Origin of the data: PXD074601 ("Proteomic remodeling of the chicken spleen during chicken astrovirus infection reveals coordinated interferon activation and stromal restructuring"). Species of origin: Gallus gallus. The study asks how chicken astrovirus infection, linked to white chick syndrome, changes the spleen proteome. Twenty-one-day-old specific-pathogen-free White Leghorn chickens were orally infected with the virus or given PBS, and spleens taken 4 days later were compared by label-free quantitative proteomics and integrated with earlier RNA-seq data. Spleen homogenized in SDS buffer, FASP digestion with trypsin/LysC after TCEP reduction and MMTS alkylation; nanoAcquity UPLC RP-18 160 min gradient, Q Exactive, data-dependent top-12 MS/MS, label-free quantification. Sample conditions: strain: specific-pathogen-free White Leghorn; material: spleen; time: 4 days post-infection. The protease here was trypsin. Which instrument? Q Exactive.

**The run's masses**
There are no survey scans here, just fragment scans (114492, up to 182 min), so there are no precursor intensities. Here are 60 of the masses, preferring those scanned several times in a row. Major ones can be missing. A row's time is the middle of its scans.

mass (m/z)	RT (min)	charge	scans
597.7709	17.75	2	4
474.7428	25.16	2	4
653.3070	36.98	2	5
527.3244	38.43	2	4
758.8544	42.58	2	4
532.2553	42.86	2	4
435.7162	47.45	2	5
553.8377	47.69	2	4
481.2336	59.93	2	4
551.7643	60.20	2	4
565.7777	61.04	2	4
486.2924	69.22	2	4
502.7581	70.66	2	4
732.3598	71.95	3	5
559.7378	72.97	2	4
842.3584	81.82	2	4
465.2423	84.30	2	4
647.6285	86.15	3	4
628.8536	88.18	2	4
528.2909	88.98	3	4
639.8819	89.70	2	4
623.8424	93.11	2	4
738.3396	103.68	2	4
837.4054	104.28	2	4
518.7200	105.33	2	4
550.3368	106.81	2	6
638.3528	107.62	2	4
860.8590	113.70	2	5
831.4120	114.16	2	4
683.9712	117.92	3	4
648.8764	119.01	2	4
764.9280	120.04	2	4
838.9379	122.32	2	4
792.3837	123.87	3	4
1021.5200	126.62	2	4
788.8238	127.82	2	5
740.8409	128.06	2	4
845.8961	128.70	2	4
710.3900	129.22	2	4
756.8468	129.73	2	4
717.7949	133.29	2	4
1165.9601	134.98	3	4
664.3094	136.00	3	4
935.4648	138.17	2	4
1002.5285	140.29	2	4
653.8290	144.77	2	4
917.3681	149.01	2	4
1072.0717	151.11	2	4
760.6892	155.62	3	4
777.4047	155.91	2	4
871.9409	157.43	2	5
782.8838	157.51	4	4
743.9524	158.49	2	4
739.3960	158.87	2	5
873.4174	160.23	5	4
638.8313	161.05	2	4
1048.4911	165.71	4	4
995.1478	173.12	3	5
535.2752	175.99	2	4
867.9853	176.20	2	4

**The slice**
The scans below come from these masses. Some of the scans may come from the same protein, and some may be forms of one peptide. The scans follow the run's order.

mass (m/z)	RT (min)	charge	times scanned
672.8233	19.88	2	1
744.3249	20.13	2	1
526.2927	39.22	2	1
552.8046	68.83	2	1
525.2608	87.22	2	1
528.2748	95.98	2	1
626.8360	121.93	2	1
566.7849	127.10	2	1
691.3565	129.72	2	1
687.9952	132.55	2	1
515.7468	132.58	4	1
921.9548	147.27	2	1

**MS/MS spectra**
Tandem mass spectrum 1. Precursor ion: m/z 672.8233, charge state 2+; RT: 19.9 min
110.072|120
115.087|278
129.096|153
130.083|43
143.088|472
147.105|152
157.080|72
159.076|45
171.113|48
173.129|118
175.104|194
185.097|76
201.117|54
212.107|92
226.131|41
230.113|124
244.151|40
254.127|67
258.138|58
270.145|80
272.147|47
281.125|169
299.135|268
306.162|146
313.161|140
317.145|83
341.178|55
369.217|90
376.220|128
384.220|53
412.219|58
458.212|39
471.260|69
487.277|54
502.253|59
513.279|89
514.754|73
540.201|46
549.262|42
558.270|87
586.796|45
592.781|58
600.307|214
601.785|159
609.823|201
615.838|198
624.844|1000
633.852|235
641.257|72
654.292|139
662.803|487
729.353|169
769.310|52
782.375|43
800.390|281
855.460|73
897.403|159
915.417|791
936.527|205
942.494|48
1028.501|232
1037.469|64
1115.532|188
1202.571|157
Best hit: AASSIDAESHTQK (99%)
What each peak is:
110.072|120 "imm H"
115.087|278 "a2"
129.096|153 "unknown"
130.083|43 "unknown"
143.088|472 "unknown"
147.105|152 "unknown"
157.080|72 "unknown"
159.076|45 "internal-AS"
171.113|48 "unknown"
173.129|118 "unknown"
175.104|194 "unknown"
185.097|76 "unknown"
201.117|54 "unknown"
212.107|92 "unknown"
226.131|41 "unknown"
230.113|124 "b3"
244.151|40 "unknown"
254.127|67 "unknown"
258.138|58 "unknown"
270.145|80 "unknown"
272.147|47 "unknown"
281.125|169 "unknown"
299.135|268 "b4-H2O"
306.162|146 "unknown"
313.161|140 "unknown"
317.145|83 "b4"
341.178|55 "unknown"
369.217|90 "unknown"
376.220|128 "y3"
384.220|53 "unknown"
412.219|58 "b5-H2O"
458.212|39 "y8(2+)"
471.260|69 "unknown"
487.277|54 "unknown"
502.253|59 "unknown"
513.279|89 "y4"
514.754|73 "y9(2+)"
540.201|46 "unknown"
549.262|42 "y10-H2O(2+)"
558.270|87 "y10(2+)"
586.796|45 "unknown"
592.781|58 "y11-H2O(2+)"
600.307|214 "y5"
601.785|159 "y11(2+)"
609.823|201 "unknown"
615.838|198 "unknown"
624.844|1000 "unknown"
633.852|235 "unknown"
641.257|72 "unknown"
654.292|139 "unknown"
662.803|487 "unknown"
729.353|169 "y6"
769.310|52 "unknown"
782.375|43 "y7-H2O"
800.390|281 "y7"
855.460|73 "unknown"
897.403|159 "y8-H2O"
915.417|791 "y8"
936.527|205 "unknown"
942.494|48 "unknown"
1028.501|232 "y9"
1037.469|64 "unknown"
1115.532|188 "y10"
1202.571|157 "y11"

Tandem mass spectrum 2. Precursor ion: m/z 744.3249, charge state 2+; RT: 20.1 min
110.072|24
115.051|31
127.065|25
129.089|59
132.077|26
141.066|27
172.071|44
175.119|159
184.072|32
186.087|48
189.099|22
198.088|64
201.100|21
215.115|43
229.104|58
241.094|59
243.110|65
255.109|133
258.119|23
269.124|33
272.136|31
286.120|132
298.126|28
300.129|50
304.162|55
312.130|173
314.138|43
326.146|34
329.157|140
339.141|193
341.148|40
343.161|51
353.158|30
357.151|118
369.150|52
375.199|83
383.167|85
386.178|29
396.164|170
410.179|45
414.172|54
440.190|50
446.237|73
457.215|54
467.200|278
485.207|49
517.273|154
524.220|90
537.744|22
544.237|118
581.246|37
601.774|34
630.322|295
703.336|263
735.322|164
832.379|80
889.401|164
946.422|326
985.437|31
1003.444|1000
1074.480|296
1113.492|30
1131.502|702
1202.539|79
Best hit: GGGGGAGAGGGEGEAAAER (99%)
What each peak is:
110.072|24 "unknown"
115.051|31 "b2"
127.065|25 "unknown"
129.089|59 "unknown"
132.077|26 "unknown"
141.066|27 "unknown"
172.071|44 "b3"
175.119|159 "y1"
184.072|32 "unknown"
186.087|48 "internal-GGA"
189.099|22 "unknown"
198.088|64 "unknown"
201.100|21 "unknown"
215.115|43 "unknown"
229.104|58 "unknown"
241.094|59 "unknown"
243.110|65 "internal-GGGA"
255.109|133 "unknown"
258.119|23 "unknown"
269.124|33 "unknown"
272.136|31 "unknown"
286.120|132 "unknown"
298.126|28 "unknown"
300.129|50 "unknown"
304.162|55 "y2"
312.130|173 "unknown"
314.138|43 "unknown"
326.146|34 "unknown"
329.157|140 "a6"
339.141|193 "b6-H2O"
341.148|40 "unknown"
343.161|51 "internal-EAAA"
353.158|30 "unknown"
357.151|118 "b6"
369.150|52 "unknown"
375.199|83 "y3"
383.167|85 "unknown"
386.178|29 "a7"
396.164|170 "b7-H2O"
410.179|45 "unknown"
414.172|54 "b7"
440.190|50 "unknown"
446.237|73 "y4"
457.215|54 "a8"
467.200|278 "b8-H2O"
485.207|49 "b8"
517.273|154 "y5"
524.220|90 "b9-H2O"
537.744|22 "y12(2+)"
544.237|118 "unknown"
581.246|37 "b10-H2O"
601.774|34 "y14(2+)"
630.322|295 "unknown"
703.336|263 "y7"
735.322|164 "parent-H2O(2+)"
832.379|80 "y8"
889.401|164 "y9"
946.422|326 "y10"
985.437|31 "y11-H2O"
1003.444|1000 "y11"
1074.480|296 "y12"
1113.492|30 "y13-H2O"
1131.502|702 "y13"
1202.539|79 "y14"

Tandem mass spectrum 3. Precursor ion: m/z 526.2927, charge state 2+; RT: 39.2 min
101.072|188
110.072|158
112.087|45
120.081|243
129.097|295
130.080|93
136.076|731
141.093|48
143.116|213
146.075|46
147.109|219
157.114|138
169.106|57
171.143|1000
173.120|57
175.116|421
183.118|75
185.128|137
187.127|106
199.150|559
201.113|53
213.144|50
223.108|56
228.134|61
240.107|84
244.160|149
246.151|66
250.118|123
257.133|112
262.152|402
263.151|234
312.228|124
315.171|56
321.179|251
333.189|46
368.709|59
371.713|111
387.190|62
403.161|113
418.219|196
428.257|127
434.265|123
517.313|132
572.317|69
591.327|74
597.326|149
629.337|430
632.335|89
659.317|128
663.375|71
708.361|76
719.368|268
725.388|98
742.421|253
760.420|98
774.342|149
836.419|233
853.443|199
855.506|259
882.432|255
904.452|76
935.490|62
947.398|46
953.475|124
Best hit: VVQQYLSSK (99%)
What each peak is:
101.072|188 "imm Q"
110.072|158 "unknown"
112.087|45 "unknown"
120.081|243 "unknown"
129.097|295 "unknown"
130.080|93 "unknown"
136.076|731 "imm Y"
141.093|48 "unknown"
143.116|213 "unknown"
146.075|46 "unknown"
147.109|219 "unknown"
157.114|138 "unknown"
169.106|57 "unknown"
171.143|1000 "unknown"
173.120|57 "unknown"
175.116|421 "unknown"
183.118|75 "unknown"
185.128|137 "unknown"
187.127|106 "unknown"
199.150|559 "unknown"
201.113|53 "unknown"
213.144|50 "unknown"
223.108|56 "unknown"
228.134|61 "unknown"
240.107|84 "unknown"
244.160|149 "unknown"
246.151|66 "unknown"
250.118|123 "unknown"
257.133|112 "unknown"
262.152|402 "unknown"
263.151|234 "unknown"
312.228|124 "unknown"
315.171|56 "unknown"
321.179|251 "y3"
333.189|46 "unknown"
368.709|59 "unknown"
371.713|111 "unknown"
387.190|62 "unknown"
403.161|113 "unknown"
418.219|196 "y7-H2O(2+)"
428.257|127 "unknown"
434.265|123 "y4"
517.313|132 "unknown"
572.317|69 "unknown"
591.327|74 "unknown"
597.326|149 "y5"
629.337|430 "unknown"
632.335|89 "unknown"
659.317|128 "unknown"
663.375|71 "unknown"
708.361|76 "y6-NH3"
719.368|268 "unknown"
725.388|98 "y6"
742.421|253 "unknown"
760.420|98 "unknown"
774.342|149 "unknown"
836.419|233 "y7-NH3"
853.443|199 "y7"
855.506|259 "unknown"
882.432|255 "unknown"
904.452|76 "unknown"
935.490|62 "y8-NH3"
947.398|46 "unknown"
953.475|124 "unknown"

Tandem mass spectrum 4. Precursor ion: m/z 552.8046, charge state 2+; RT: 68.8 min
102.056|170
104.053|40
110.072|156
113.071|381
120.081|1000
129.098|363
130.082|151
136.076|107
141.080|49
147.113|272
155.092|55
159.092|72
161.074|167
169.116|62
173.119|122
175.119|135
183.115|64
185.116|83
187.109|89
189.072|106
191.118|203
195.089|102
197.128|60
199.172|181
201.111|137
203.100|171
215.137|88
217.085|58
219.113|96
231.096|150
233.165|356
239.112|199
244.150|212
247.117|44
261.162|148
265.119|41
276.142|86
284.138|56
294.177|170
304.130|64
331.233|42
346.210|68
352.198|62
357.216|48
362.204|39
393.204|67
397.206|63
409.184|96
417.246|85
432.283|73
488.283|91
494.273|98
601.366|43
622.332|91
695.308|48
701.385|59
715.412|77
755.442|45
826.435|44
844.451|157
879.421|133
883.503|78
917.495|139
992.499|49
Best hit: FLENLAAAQK (99%)
What each peak is:
102.056|170 "imm E"
104.053|40 "unknown"
110.072|156 "unknown"
113.071|381 "unknown"
120.081|1000 "imm F"
129.098|363 "unknown"
130.082|151 "unknown"
136.076|107 "unknown"
141.080|49 "unknown"
147.113|272 "y1"
155.092|55 "unknown"
159.092|72 "unknown"
161.074|167 "unknown"
169.116|62 "unknown"
173.119|122 "unknown"
175.119|135 "unknown"
183.115|64 "unknown"
185.116|83 "unknown"
187.109|89 "unknown"
189.072|106 "unknown"
191.118|203 "unknown"
195.089|102 "unknown"
197.128|60 "unknown"
199.172|181 "unknown"
201.111|137 "unknown"
203.100|171 "unknown"
215.137|88 "unknown"
217.085|58 "unknown"
219.113|96 "unknown"
231.096|150 "unknown"
233.165|356 "a2"
239.112|199 "unknown"
244.150|212 "unknown"
247.117|44 "unknown"
261.162|148 "b2"
265.119|41 "unknown"
276.142|86 "unknown"
284.138|56 "unknown"
294.177|170 "unknown"
304.130|64 "unknown"
331.233|42 "unknown"
346.210|68 "y3"
352.198|62 "unknown"
357.216|48 "unknown"
362.204|39 "a3"
393.204|67 "unknown"
397.206|63 "unknown"
409.184|96 "unknown"
417.246|85 "y4"
432.283|73 "unknown"
488.283|91 "y5"
494.273|98 "unknown"
601.366|43 "y6"
622.332|91 "unknown"
695.308|48 "unknown"
701.385|59 "unknown"
715.412|77 "y7"
755.442|45 "unknown"
826.435|44 "y8-H2O"
844.451|157 "y8"
879.421|133 "unknown"
883.503|78 "unknown"
917.495|139 "unknown"
992.499|49 "unknown"

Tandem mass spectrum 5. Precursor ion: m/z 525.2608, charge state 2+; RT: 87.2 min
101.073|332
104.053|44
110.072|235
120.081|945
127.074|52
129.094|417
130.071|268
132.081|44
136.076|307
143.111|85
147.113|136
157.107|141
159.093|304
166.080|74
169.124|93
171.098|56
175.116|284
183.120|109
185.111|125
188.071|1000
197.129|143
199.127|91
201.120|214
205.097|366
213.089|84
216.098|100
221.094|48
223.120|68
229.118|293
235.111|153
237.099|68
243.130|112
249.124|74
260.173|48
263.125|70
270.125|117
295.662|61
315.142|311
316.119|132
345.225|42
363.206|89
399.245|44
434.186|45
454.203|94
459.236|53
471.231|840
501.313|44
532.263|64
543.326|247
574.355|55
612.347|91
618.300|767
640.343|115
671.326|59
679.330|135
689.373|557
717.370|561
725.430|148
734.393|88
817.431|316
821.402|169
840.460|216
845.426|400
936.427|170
Best hit: IDAAFNWGR (99%)
What each peak is:
101.073|332 "unknown"
104.053|44 "unknown"
110.072|235 "unknown"
120.081|945 "imm F"
127.074|52 "unknown"
129.094|417 "unknown"
130.071|268 "unknown"
132.081|44 "unknown"
136.076|307 "unknown"
143.111|85 "unknown"
147.113|136 "unknown"
157.107|141 "y1-H2O"
159.093|304 "imm W"
166.080|74 "unknown"
169.124|93 "unknown"
171.098|56 "unknown"
175.116|284 "y1"
183.120|109 "unknown"
185.111|125 "unknown"
188.071|1000 "unknown"
197.129|143 "unknown"
199.127|91 "unknown"
201.120|214 "a2"
205.097|366 "unknown"
213.089|84 "unknown"
216.098|100 "unknown"
221.094|48 "unknown"
223.120|68 "unknown"
229.118|293 "b2"
235.111|153 "unknown"
237.099|68 "unknown"
243.130|112 "unknown"
249.124|74 "unknown"
260.173|48 "unknown"
263.125|70 "unknown"
270.125|117 "unknown"
295.662|61 "unknown"
315.142|311 "unknown"
316.119|132 "unknown"
345.225|42 "unknown"
363.206|89 "unknown"
399.245|44 "unknown"
434.186|45 "unknown"
454.203|94 "unknown"
459.236|53 "unknown"
471.231|840 "unknown"
501.313|44 "unknown"
532.263|64 "y4"
543.326|247 "unknown"
574.355|55 "unknown"
612.347|91 "unknown"
618.300|767 "unknown"
640.343|115 "unknown"
671.326|59 "unknown"
679.330|135 "y5"
689.373|557 "unknown"
717.370|561 "unknown"
725.430|148 "unknown"
734.393|88 "unknown"
817.431|316 "unknown"
821.402|169 "y7"
840.460|216 "unknown"
845.426|400 "unknown"
936.427|170 "y8"

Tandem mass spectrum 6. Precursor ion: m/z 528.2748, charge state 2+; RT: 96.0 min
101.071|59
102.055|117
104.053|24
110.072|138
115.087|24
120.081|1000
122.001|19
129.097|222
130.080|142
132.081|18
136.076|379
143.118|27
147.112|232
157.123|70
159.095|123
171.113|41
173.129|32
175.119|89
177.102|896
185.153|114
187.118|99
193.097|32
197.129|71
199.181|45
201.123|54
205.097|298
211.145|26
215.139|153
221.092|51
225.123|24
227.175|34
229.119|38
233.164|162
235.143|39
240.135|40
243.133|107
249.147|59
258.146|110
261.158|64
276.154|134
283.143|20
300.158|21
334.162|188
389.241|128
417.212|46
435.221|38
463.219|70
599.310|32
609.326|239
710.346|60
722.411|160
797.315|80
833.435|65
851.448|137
Best hit: GFELGYLEK (99%)
What each peak is:
101.071|59 "unknown"
102.055|117 "imm E"
104.053|24 "unknown"
110.072|138 "unknown"
115.087|24 "unknown"
120.081|1000 "imm F"
122.001|19 "unknown"
129.097|222 "unknown"
130.080|142 "unknown"
132.081|18 "unknown"
136.076|379 "imm Y"
143.118|27 "internal-LG-CO"
147.112|232 "y1"
157.123|70 "unknown"
159.095|123 "unknown"
171.113|41 "internal-LG"
173.129|32 "unknown"
175.119|89 "unknown"
177.102|896 "a2"
185.153|114 "unknown"
187.118|99 "unknown"
193.097|32 "internal-GY-CO"
197.129|71 "unknown"
199.181|45 "unknown"
201.123|54 "unknown"
205.097|298 "b2"
211.145|26 "unknown"
215.139|153 "internal-EL-CO"
221.092|51 "internal-GY"
225.123|24 "internal-EL-H2O"
227.175|34 "unknown"
229.119|38 "unknown"
233.164|162 "unknown"
235.143|39 "unknown"
240.135|40 "unknown"
243.133|107 "internal-EL"
249.147|59 "unknown"
258.146|110 "y2-H2O"
261.158|64 "unknown"
276.154|134 "y2"
283.143|20 "unknown"
300.158|21 "internal-ELG"
334.162|188 "unknown"
389.241|128 "y3"
417.212|46 "unknown"
435.221|38 "unknown"
463.219|70 "internal-ELGY"
599.310|32 "unknown"
609.326|239 "y5"
710.346|60 "unknown"
722.411|160 "y6"
797.315|80 "unknown"
833.435|65 "y7-H2O"
851.448|137 "y7"

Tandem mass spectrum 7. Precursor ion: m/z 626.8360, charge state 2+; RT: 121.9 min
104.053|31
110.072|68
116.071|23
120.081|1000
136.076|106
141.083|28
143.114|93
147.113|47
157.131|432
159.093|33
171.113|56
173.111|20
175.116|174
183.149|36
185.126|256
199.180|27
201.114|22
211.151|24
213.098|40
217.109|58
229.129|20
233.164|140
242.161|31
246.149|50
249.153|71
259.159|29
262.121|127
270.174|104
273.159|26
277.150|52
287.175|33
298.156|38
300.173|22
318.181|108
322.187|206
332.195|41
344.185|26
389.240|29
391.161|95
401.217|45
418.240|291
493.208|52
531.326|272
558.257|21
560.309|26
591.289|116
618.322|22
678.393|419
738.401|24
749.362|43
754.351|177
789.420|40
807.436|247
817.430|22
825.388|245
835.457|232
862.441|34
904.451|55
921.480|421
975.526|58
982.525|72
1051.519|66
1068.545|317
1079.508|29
Best hit: ALFNEFITAAR (99%)
What each peak is:
104.053|31 "unknown"
110.072|68 "unknown"
116.071|23 "unknown"
120.081|1000 "imm F"
136.076|106 "unknown"
141.083|28 "unknown"
143.114|93 "unknown"
147.113|47 "unknown"
157.131|432 "a2"
159.093|33 "unknown"
171.113|56 "unknown"
173.111|20 "unknown"
175.116|174 "y1"
183.149|36 "unknown"
185.126|256 "b2"
199.180|27 "unknown"
201.114|22 "unknown"
211.151|24 "unknown"
213.098|40 "unknown"
217.109|58 "unknown"
229.129|20 "y2-NH3"
233.164|140 "unknown"
242.161|31 "unknown"
246.149|50 "unknown"
249.153|71 "unknown"
259.159|29 "unknown"
262.121|127 "unknown"
270.174|104 "unknown"
273.159|26 "unknown"
277.150|52 "unknown"
287.175|33 "unknown"
298.156|38 "unknown"
300.173|22 "unknown"
318.181|108 "unknown"
322.187|206 "unknown"
332.195|41 "b3"
344.185|26 "unknown"
389.240|29 "unknown"
391.161|95 "internal-FNE"
401.217|45 "y4-NH3"
418.240|291 "y4"
493.208|52 "unknown"
531.326|272 "y5"
558.257|21 "b5-NH3"
560.309|26 "unknown"
591.289|116 "unknown"
618.322|22 "parent-NH3(2+)"
678.393|419 "y6"
738.401|24 "unknown"
749.362|43 "unknown"
754.351|177 "unknown"
789.420|40 "y7-H2O"
807.436|247 "y7"
817.430|22 "b7-H2O"
825.388|245 "unknown"
835.457|232 "unknown"
862.441|34 "unknown"
904.451|55 "y8-NH3"
921.480|421 "y8"
975.526|58 "unknown"
982.525|72 "unknown"
1051.519|66 "y9-NH3"
1068.545|317 "y9"
1079.508|29 "unknown"

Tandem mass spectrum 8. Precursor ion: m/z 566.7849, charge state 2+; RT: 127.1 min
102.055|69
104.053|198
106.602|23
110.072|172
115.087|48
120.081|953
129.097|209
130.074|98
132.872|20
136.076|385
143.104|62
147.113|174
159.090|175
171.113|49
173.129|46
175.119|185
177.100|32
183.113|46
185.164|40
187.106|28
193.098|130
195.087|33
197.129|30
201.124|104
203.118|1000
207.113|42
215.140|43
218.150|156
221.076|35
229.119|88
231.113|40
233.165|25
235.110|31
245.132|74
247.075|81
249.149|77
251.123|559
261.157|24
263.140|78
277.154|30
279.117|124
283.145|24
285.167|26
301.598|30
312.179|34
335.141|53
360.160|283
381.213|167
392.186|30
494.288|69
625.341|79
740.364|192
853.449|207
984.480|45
Best hit: FMLDMLYAK at M+1 (99%)
What each peak is:
102.055|69 "unknown"
104.053|198 "imm M"
106.602|23 "unknown"
110.072|172 "unknown"
115.087|48 "unknown"
120.081|953 "imm F"
129.097|209 "unknown"
130.074|98 "unknown"
132.872|20 "unknown"
136.076|385 "imm Y"
143.104|62 "unknown"
147.113|174 "y1"
159.090|175 "unknown"
171.113|49 "unknown"
173.129|46 "unknown"
175.119|185 "unknown"
177.100|32 "unknown"
183.113|46 "unknown"
185.164|40 "unknown"
187.106|28 "unknown"
193.098|130 "unknown"
195.087|33 "unknown"
197.129|30 "unknown"
201.124|104 "y2-NH3"
203.118|1000 "unknown"
207.113|42 "internal-YA-CO"
215.140|43 "unknown"
218.150|156 "y2"
221.076|35 "unknown"
229.119|88 "internal-LD"
231.113|40 "unknown"
233.165|25 "unknown"
235.110|31 "internal-YA"
245.132|74 "internal-ML"
247.075|81 "internal-DM"
249.149|77 "unknown"
251.123|559 "a2"
261.157|24 "unknown"
263.140|78 "unknown"
277.154|30 "internal-LY"
279.117|124 "b2"
283.145|24 "unknown"
285.167|26 "unknown"
301.598|30 "unknown"
312.179|34 "unknown"
335.141|53 "unknown"
360.160|283 "internal-MLD"
381.213|167 "y3"
392.186|30 "unknown"
494.288|69 "unknown"
625.341|79 "y5"
740.364|192 "y6"
853.449|207 "y7"
984.480|45 "y8"

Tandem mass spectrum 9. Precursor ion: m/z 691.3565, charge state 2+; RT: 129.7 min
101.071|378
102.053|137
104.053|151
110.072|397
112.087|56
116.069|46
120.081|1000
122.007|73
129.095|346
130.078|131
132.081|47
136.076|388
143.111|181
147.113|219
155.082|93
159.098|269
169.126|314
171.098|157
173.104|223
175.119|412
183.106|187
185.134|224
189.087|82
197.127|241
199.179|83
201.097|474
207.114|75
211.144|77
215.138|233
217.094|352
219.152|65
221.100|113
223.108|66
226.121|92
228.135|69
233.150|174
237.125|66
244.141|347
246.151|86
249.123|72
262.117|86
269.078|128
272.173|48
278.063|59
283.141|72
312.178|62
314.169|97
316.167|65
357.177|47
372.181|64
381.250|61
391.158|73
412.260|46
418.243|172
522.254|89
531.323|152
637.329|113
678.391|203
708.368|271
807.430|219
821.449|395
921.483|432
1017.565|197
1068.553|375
Relative to scan 7, the neutral mass is about 129.04 Da heavier. The peaks in common include that scan's y1, y4, y5, y6, y7, y8 and y9. Moved by the same mass: that scan's b2 to 314.17 (b3 here).
Best hit: EALFNEFITAAR (99%)
What each peak is:
101.071|378 "unknown"
102.053|137 "unknown"
104.053|151 "unknown"
110.072|397 "unknown"
112.087|56 "imm R-NH3"
116.069|46 "unknown"
120.081|1000 "imm F"
122.007|73 "unknown"
129.095|346 "unknown"
130.078|131 "unknown"
132.081|47 "unknown"
136.076|388 "unknown"
143.111|181 "unknown"
147.113|219 "unknown"
155.082|93 "unknown"
159.098|269 "unknown"
169.126|314 "unknown"
171.098|157 "unknown"
173.104|223 "unknown"
175.119|412 "y1"
183.106|187 "unknown"
185.134|224 "unknown"
189.087|82 "unknown"
197.127|241 "unknown"
199.179|83 "unknown"
201.097|474 "unknown"
207.114|75 "unknown"
211.144|77 "unknown"
215.138|233 "unknown"
217.094|352 "unknown"
219.152|65 "unknown"
221.100|113 "unknown"
223.108|66 "unknown"
226.121|92 "unknown"
228.135|69 "unknown"
233.150|174 "unknown"
237.125|66 "unknown"
244.141|347 "unknown"
246.151|86 "y2"
249.123|72 "unknown"
262.117|86 "unknown"
269.078|128 "unknown"
272.173|48 "unknown"
278.063|59 "unknown"
283.141|72 "unknown"
312.178|62 "unknown"
314.169|97 "b3"
316.167|65 "unknown"
357.177|47 "unknown"
372.181|64 "unknown"
381.250|61 "unknown"
391.158|73 "internal-FNE"
412.260|46 "unknown"
418.243|172 "y4"
522.254|89 "unknown"
531.323|152 "y5"
637.329|113 "unknown"
678.391|203 "y6"
708.368|271 "unknown"
807.430|219 "y7"
821.449|395 "unknown"
921.483|432 "y8"
1017.565|197 "unknown"
1068.553|375 "y9"

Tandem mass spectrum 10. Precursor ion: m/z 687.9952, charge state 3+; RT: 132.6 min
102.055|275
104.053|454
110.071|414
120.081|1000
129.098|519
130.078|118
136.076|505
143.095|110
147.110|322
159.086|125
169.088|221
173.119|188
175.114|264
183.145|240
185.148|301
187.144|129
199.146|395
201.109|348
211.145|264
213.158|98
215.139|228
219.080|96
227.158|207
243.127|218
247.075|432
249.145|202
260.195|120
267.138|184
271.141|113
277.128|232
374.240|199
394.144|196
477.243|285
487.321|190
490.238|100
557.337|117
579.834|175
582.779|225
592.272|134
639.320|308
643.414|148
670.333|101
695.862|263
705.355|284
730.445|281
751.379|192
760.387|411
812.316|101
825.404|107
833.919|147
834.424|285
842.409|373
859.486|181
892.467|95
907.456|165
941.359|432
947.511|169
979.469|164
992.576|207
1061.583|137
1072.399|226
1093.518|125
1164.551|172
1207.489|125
Best hit: MDFFELLANHHLDSQSR at M+2 (99%)
What each peak is:
102.055|275 "imm E"
104.053|454 "imm M"
110.071|414 "imm H"
120.081|1000 "imm F"
129.098|519 "unknown"
130.078|118 "unknown"
136.076|505 "unknown"
143.095|110 "unknown"
147.110|322 "unknown"
159.086|125 "unknown"
169.088|221 "unknown"
173.119|188 "unknown"
175.114|264 "unknown"
183.145|240 "unknown"
185.148|301 "unknown"
187.144|129 "unknown"
199.146|395 "unknown"
201.109|348 "unknown"
211.145|264 "unknown"
213.158|98 "unknown"
215.139|228 "unknown"
219.080|96 "a2"
227.158|207 "unknown"
243.127|218 "unknown"
247.075|432 "b2"
249.145|202 "unknown"
260.195|120 "unknown"
267.138|184 "unknown"
271.141|113 "unknown"
277.128|232 "unknown"
374.240|199 "unknown"
394.144|196 "b3"
477.243|285 "y4"
487.321|190 "unknown"
490.238|100 "y8(2+)"
557.337|117 "unknown"
579.834|175 "unknown"
582.779|225 "y10(2+)"
592.272|134 "y5"
639.320|308 "y11(2+)"
643.414|148 "unknown"
670.333|101 "unknown"
695.862|263 "y12(2+)"
705.355|284 "y6"
730.445|281 "unknown"
751.379|192 "y13-H2O(2+)"
760.387|411 "y13(2+)"
812.316|101 "unknown"
825.404|107 "y14-NH3(2+)"
833.919|147 "y14(2+)"
834.424|285 "y14(2+) isotope"
842.409|373 "y7"
859.486|181 "unknown"
892.467|95 "unknown"
907.456|165 "y15(2+)"
941.359|432 "unknown"
947.511|169 "unknown"
979.469|164 "y8"
992.576|207 "unknown"
1061.583|137 "unknown"
1072.399|226 "unknown"
1093.518|125 "y9"
1164.551|172 "y10"
1207.489|125 "unknown"

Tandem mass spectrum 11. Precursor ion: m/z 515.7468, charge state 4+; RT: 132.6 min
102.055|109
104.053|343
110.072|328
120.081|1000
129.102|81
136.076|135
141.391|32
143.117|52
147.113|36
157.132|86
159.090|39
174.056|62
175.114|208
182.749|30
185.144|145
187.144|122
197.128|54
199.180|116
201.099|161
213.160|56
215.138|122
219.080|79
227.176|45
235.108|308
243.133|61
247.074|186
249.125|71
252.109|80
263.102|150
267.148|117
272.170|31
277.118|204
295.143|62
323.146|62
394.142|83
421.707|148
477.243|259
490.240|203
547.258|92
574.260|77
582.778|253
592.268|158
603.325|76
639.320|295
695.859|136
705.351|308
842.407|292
Best hit: MDFFELLANHHLDSQSR (99%)
What each peak is:
102.055|109 "imm E"
104.053|343 "imm M"
110.072|328 "imm H"
120.081|1000 "imm F"
129.102|81 "unknown"
136.076|135 "unknown"
141.391|32 "unknown"
143.117|52 "unknown"
147.113|36 "unknown"
157.132|86 "unknown"
159.090|39 "unknown"
174.056|62 "unknown"
175.114|208 "unknown"
182.749|30 "unknown"
185.144|145 "unknown"
187.144|122 "unknown"
197.128|54 "unknown"
199.180|116 "internal-LL-CO"
201.099|161 "unknown"
213.160|56 "unknown"
215.138|122 "internal-EL-CO"
219.080|79 "a2"
227.176|45 "internal-LL"
235.108|308 "internal-DF-CO"
243.133|61 "internal-EL"
247.074|186 "b2"
249.125|71 "unknown"
252.109|80 "internal-NH"
263.102|150 "internal-DF"
267.148|117 "internal-FF-CO"
272.170|31 "unknown"
277.118|204 "internal-FE"
295.143|62 "internal-FF"
323.146|62 "internal-ANH"
394.142|83 "b3"
421.707|148 "y7(2+)"
477.243|259 "y4"
490.240|203 "y8(2+)"
547.258|92 "y9(2+)"
574.260|77 "y5-H2O"
582.778|253 "y10(2+)"
592.268|158 "y5"
603.325|76 "unknown"
639.320|295 "y11(2+)"
695.859|136 "y12(2+)"
705.351|308 "y6"
842.407|292 "y7"

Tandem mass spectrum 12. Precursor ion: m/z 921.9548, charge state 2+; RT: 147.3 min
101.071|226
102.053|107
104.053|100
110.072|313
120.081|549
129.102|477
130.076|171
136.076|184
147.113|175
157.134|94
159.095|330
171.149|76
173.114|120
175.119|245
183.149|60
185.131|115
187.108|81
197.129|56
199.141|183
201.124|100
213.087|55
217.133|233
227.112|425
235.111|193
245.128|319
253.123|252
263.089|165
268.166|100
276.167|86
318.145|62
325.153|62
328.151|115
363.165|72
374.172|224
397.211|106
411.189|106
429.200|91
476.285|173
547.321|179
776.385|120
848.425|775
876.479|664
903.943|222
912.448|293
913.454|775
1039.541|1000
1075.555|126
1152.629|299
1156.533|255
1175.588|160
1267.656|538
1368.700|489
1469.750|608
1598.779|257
Best hit: FPETTDLYSEIASITR (90%)
What each peak is:
101.071|226 "unknown"
102.053|107 "unknown"
104.053|100 "unknown"
110.072|313 "unknown"
120.081|549 "imm F"
129.102|477 "unknown"
130.076|171 "unknown"
136.076|184 "imm Y"
147.113|175 "unknown"
157.134|94 "unknown"
159.095|330 "unknown"
171.149|76 "unknown"
173.114|120 "unknown"
175.119|245 "y1"
183.149|60 "unknown"
185.131|115 "unknown"
187.108|81 "unknown"
197.129|56 "unknown"
199.141|183 "unknown"
201.124|100 "internal-SI"
213.087|55 "unknown"
217.133|233 "a2"
227.112|425 "unknown"
235.111|193 "unknown"
245.128|319 "b2"
253.123|252 "unknown"
263.089|165 "unknown"
268.166|100 "unknown"
276.167|86 "y2"
318.145|62 "unknown"
325.153|62 "unknown"
328.151|115 "internal-PET"
363.165|72 "unknown"
374.172|224 "b3"
397.211|106 "unknown"
411.189|106 "unknown"
429.200|91 "internal-PETT"
476.285|173 "y4"
547.321|179 "y5"
776.385|120 "unknown"
848.425|775 "y15(2+)"
876.479|664 "y8"
903.943|222 "unknown"
912.448|293 "unknown"
913.454|775 "parent-NH3(2+)"
1039.541|1000 "y9"
1075.555|126 "unknown"
1152.629|299 "y10"
1156.533|255 "unknown"
1175.588|160 "unknown"
1267.656|538 "y11"
1368.700|489 "y12"
1469.750|608 "y13"
1598.779|257 "y14"

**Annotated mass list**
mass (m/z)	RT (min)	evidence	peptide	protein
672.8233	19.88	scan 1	AASSIDAESHTQK	FHOD1
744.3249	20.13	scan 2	GGGGGAGAGGGEGEAAAER	TCERG1
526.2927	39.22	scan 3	VVQQYLSSK	FHOD1
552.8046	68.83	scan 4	FLENLAAAQK	FHOD1
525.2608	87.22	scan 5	IDAAFNWGR	MMP2
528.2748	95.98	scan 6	GFELGYLEK	FHOD1
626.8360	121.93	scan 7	ALFNEFITAAR	TCERG1
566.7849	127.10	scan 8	FMLDMLYAK at M+1	FHOD1
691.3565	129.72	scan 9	EALFNEFITAAR	TCERG1
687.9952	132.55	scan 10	MDFFELLANHHLDSQSR at M+2	TCERG1
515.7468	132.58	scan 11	MDFFELLANHHLDSQSR	TCERG1
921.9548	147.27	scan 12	FPETTDLYSEIASITR	FHOD1

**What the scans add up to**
- Scans 1, 3, 4, 6, 8 and 12: 6 peptides of Formin homology 2 domain containing 1 (FHOD1, A0A8V0ZKT1). These scans cover residues 449-457, 584-593, 656-664, 729-741, 1080-1088 and 1113-1128 of its 1397 residues.
- Scans 2, 7, 9, 10 and 11: 4 peptides of Transcription elongation regulator 1 (TCERG1, A0A8V0YLI3). These scans cover residues 5-23, 667-678 and 694-710 of its 995 residues.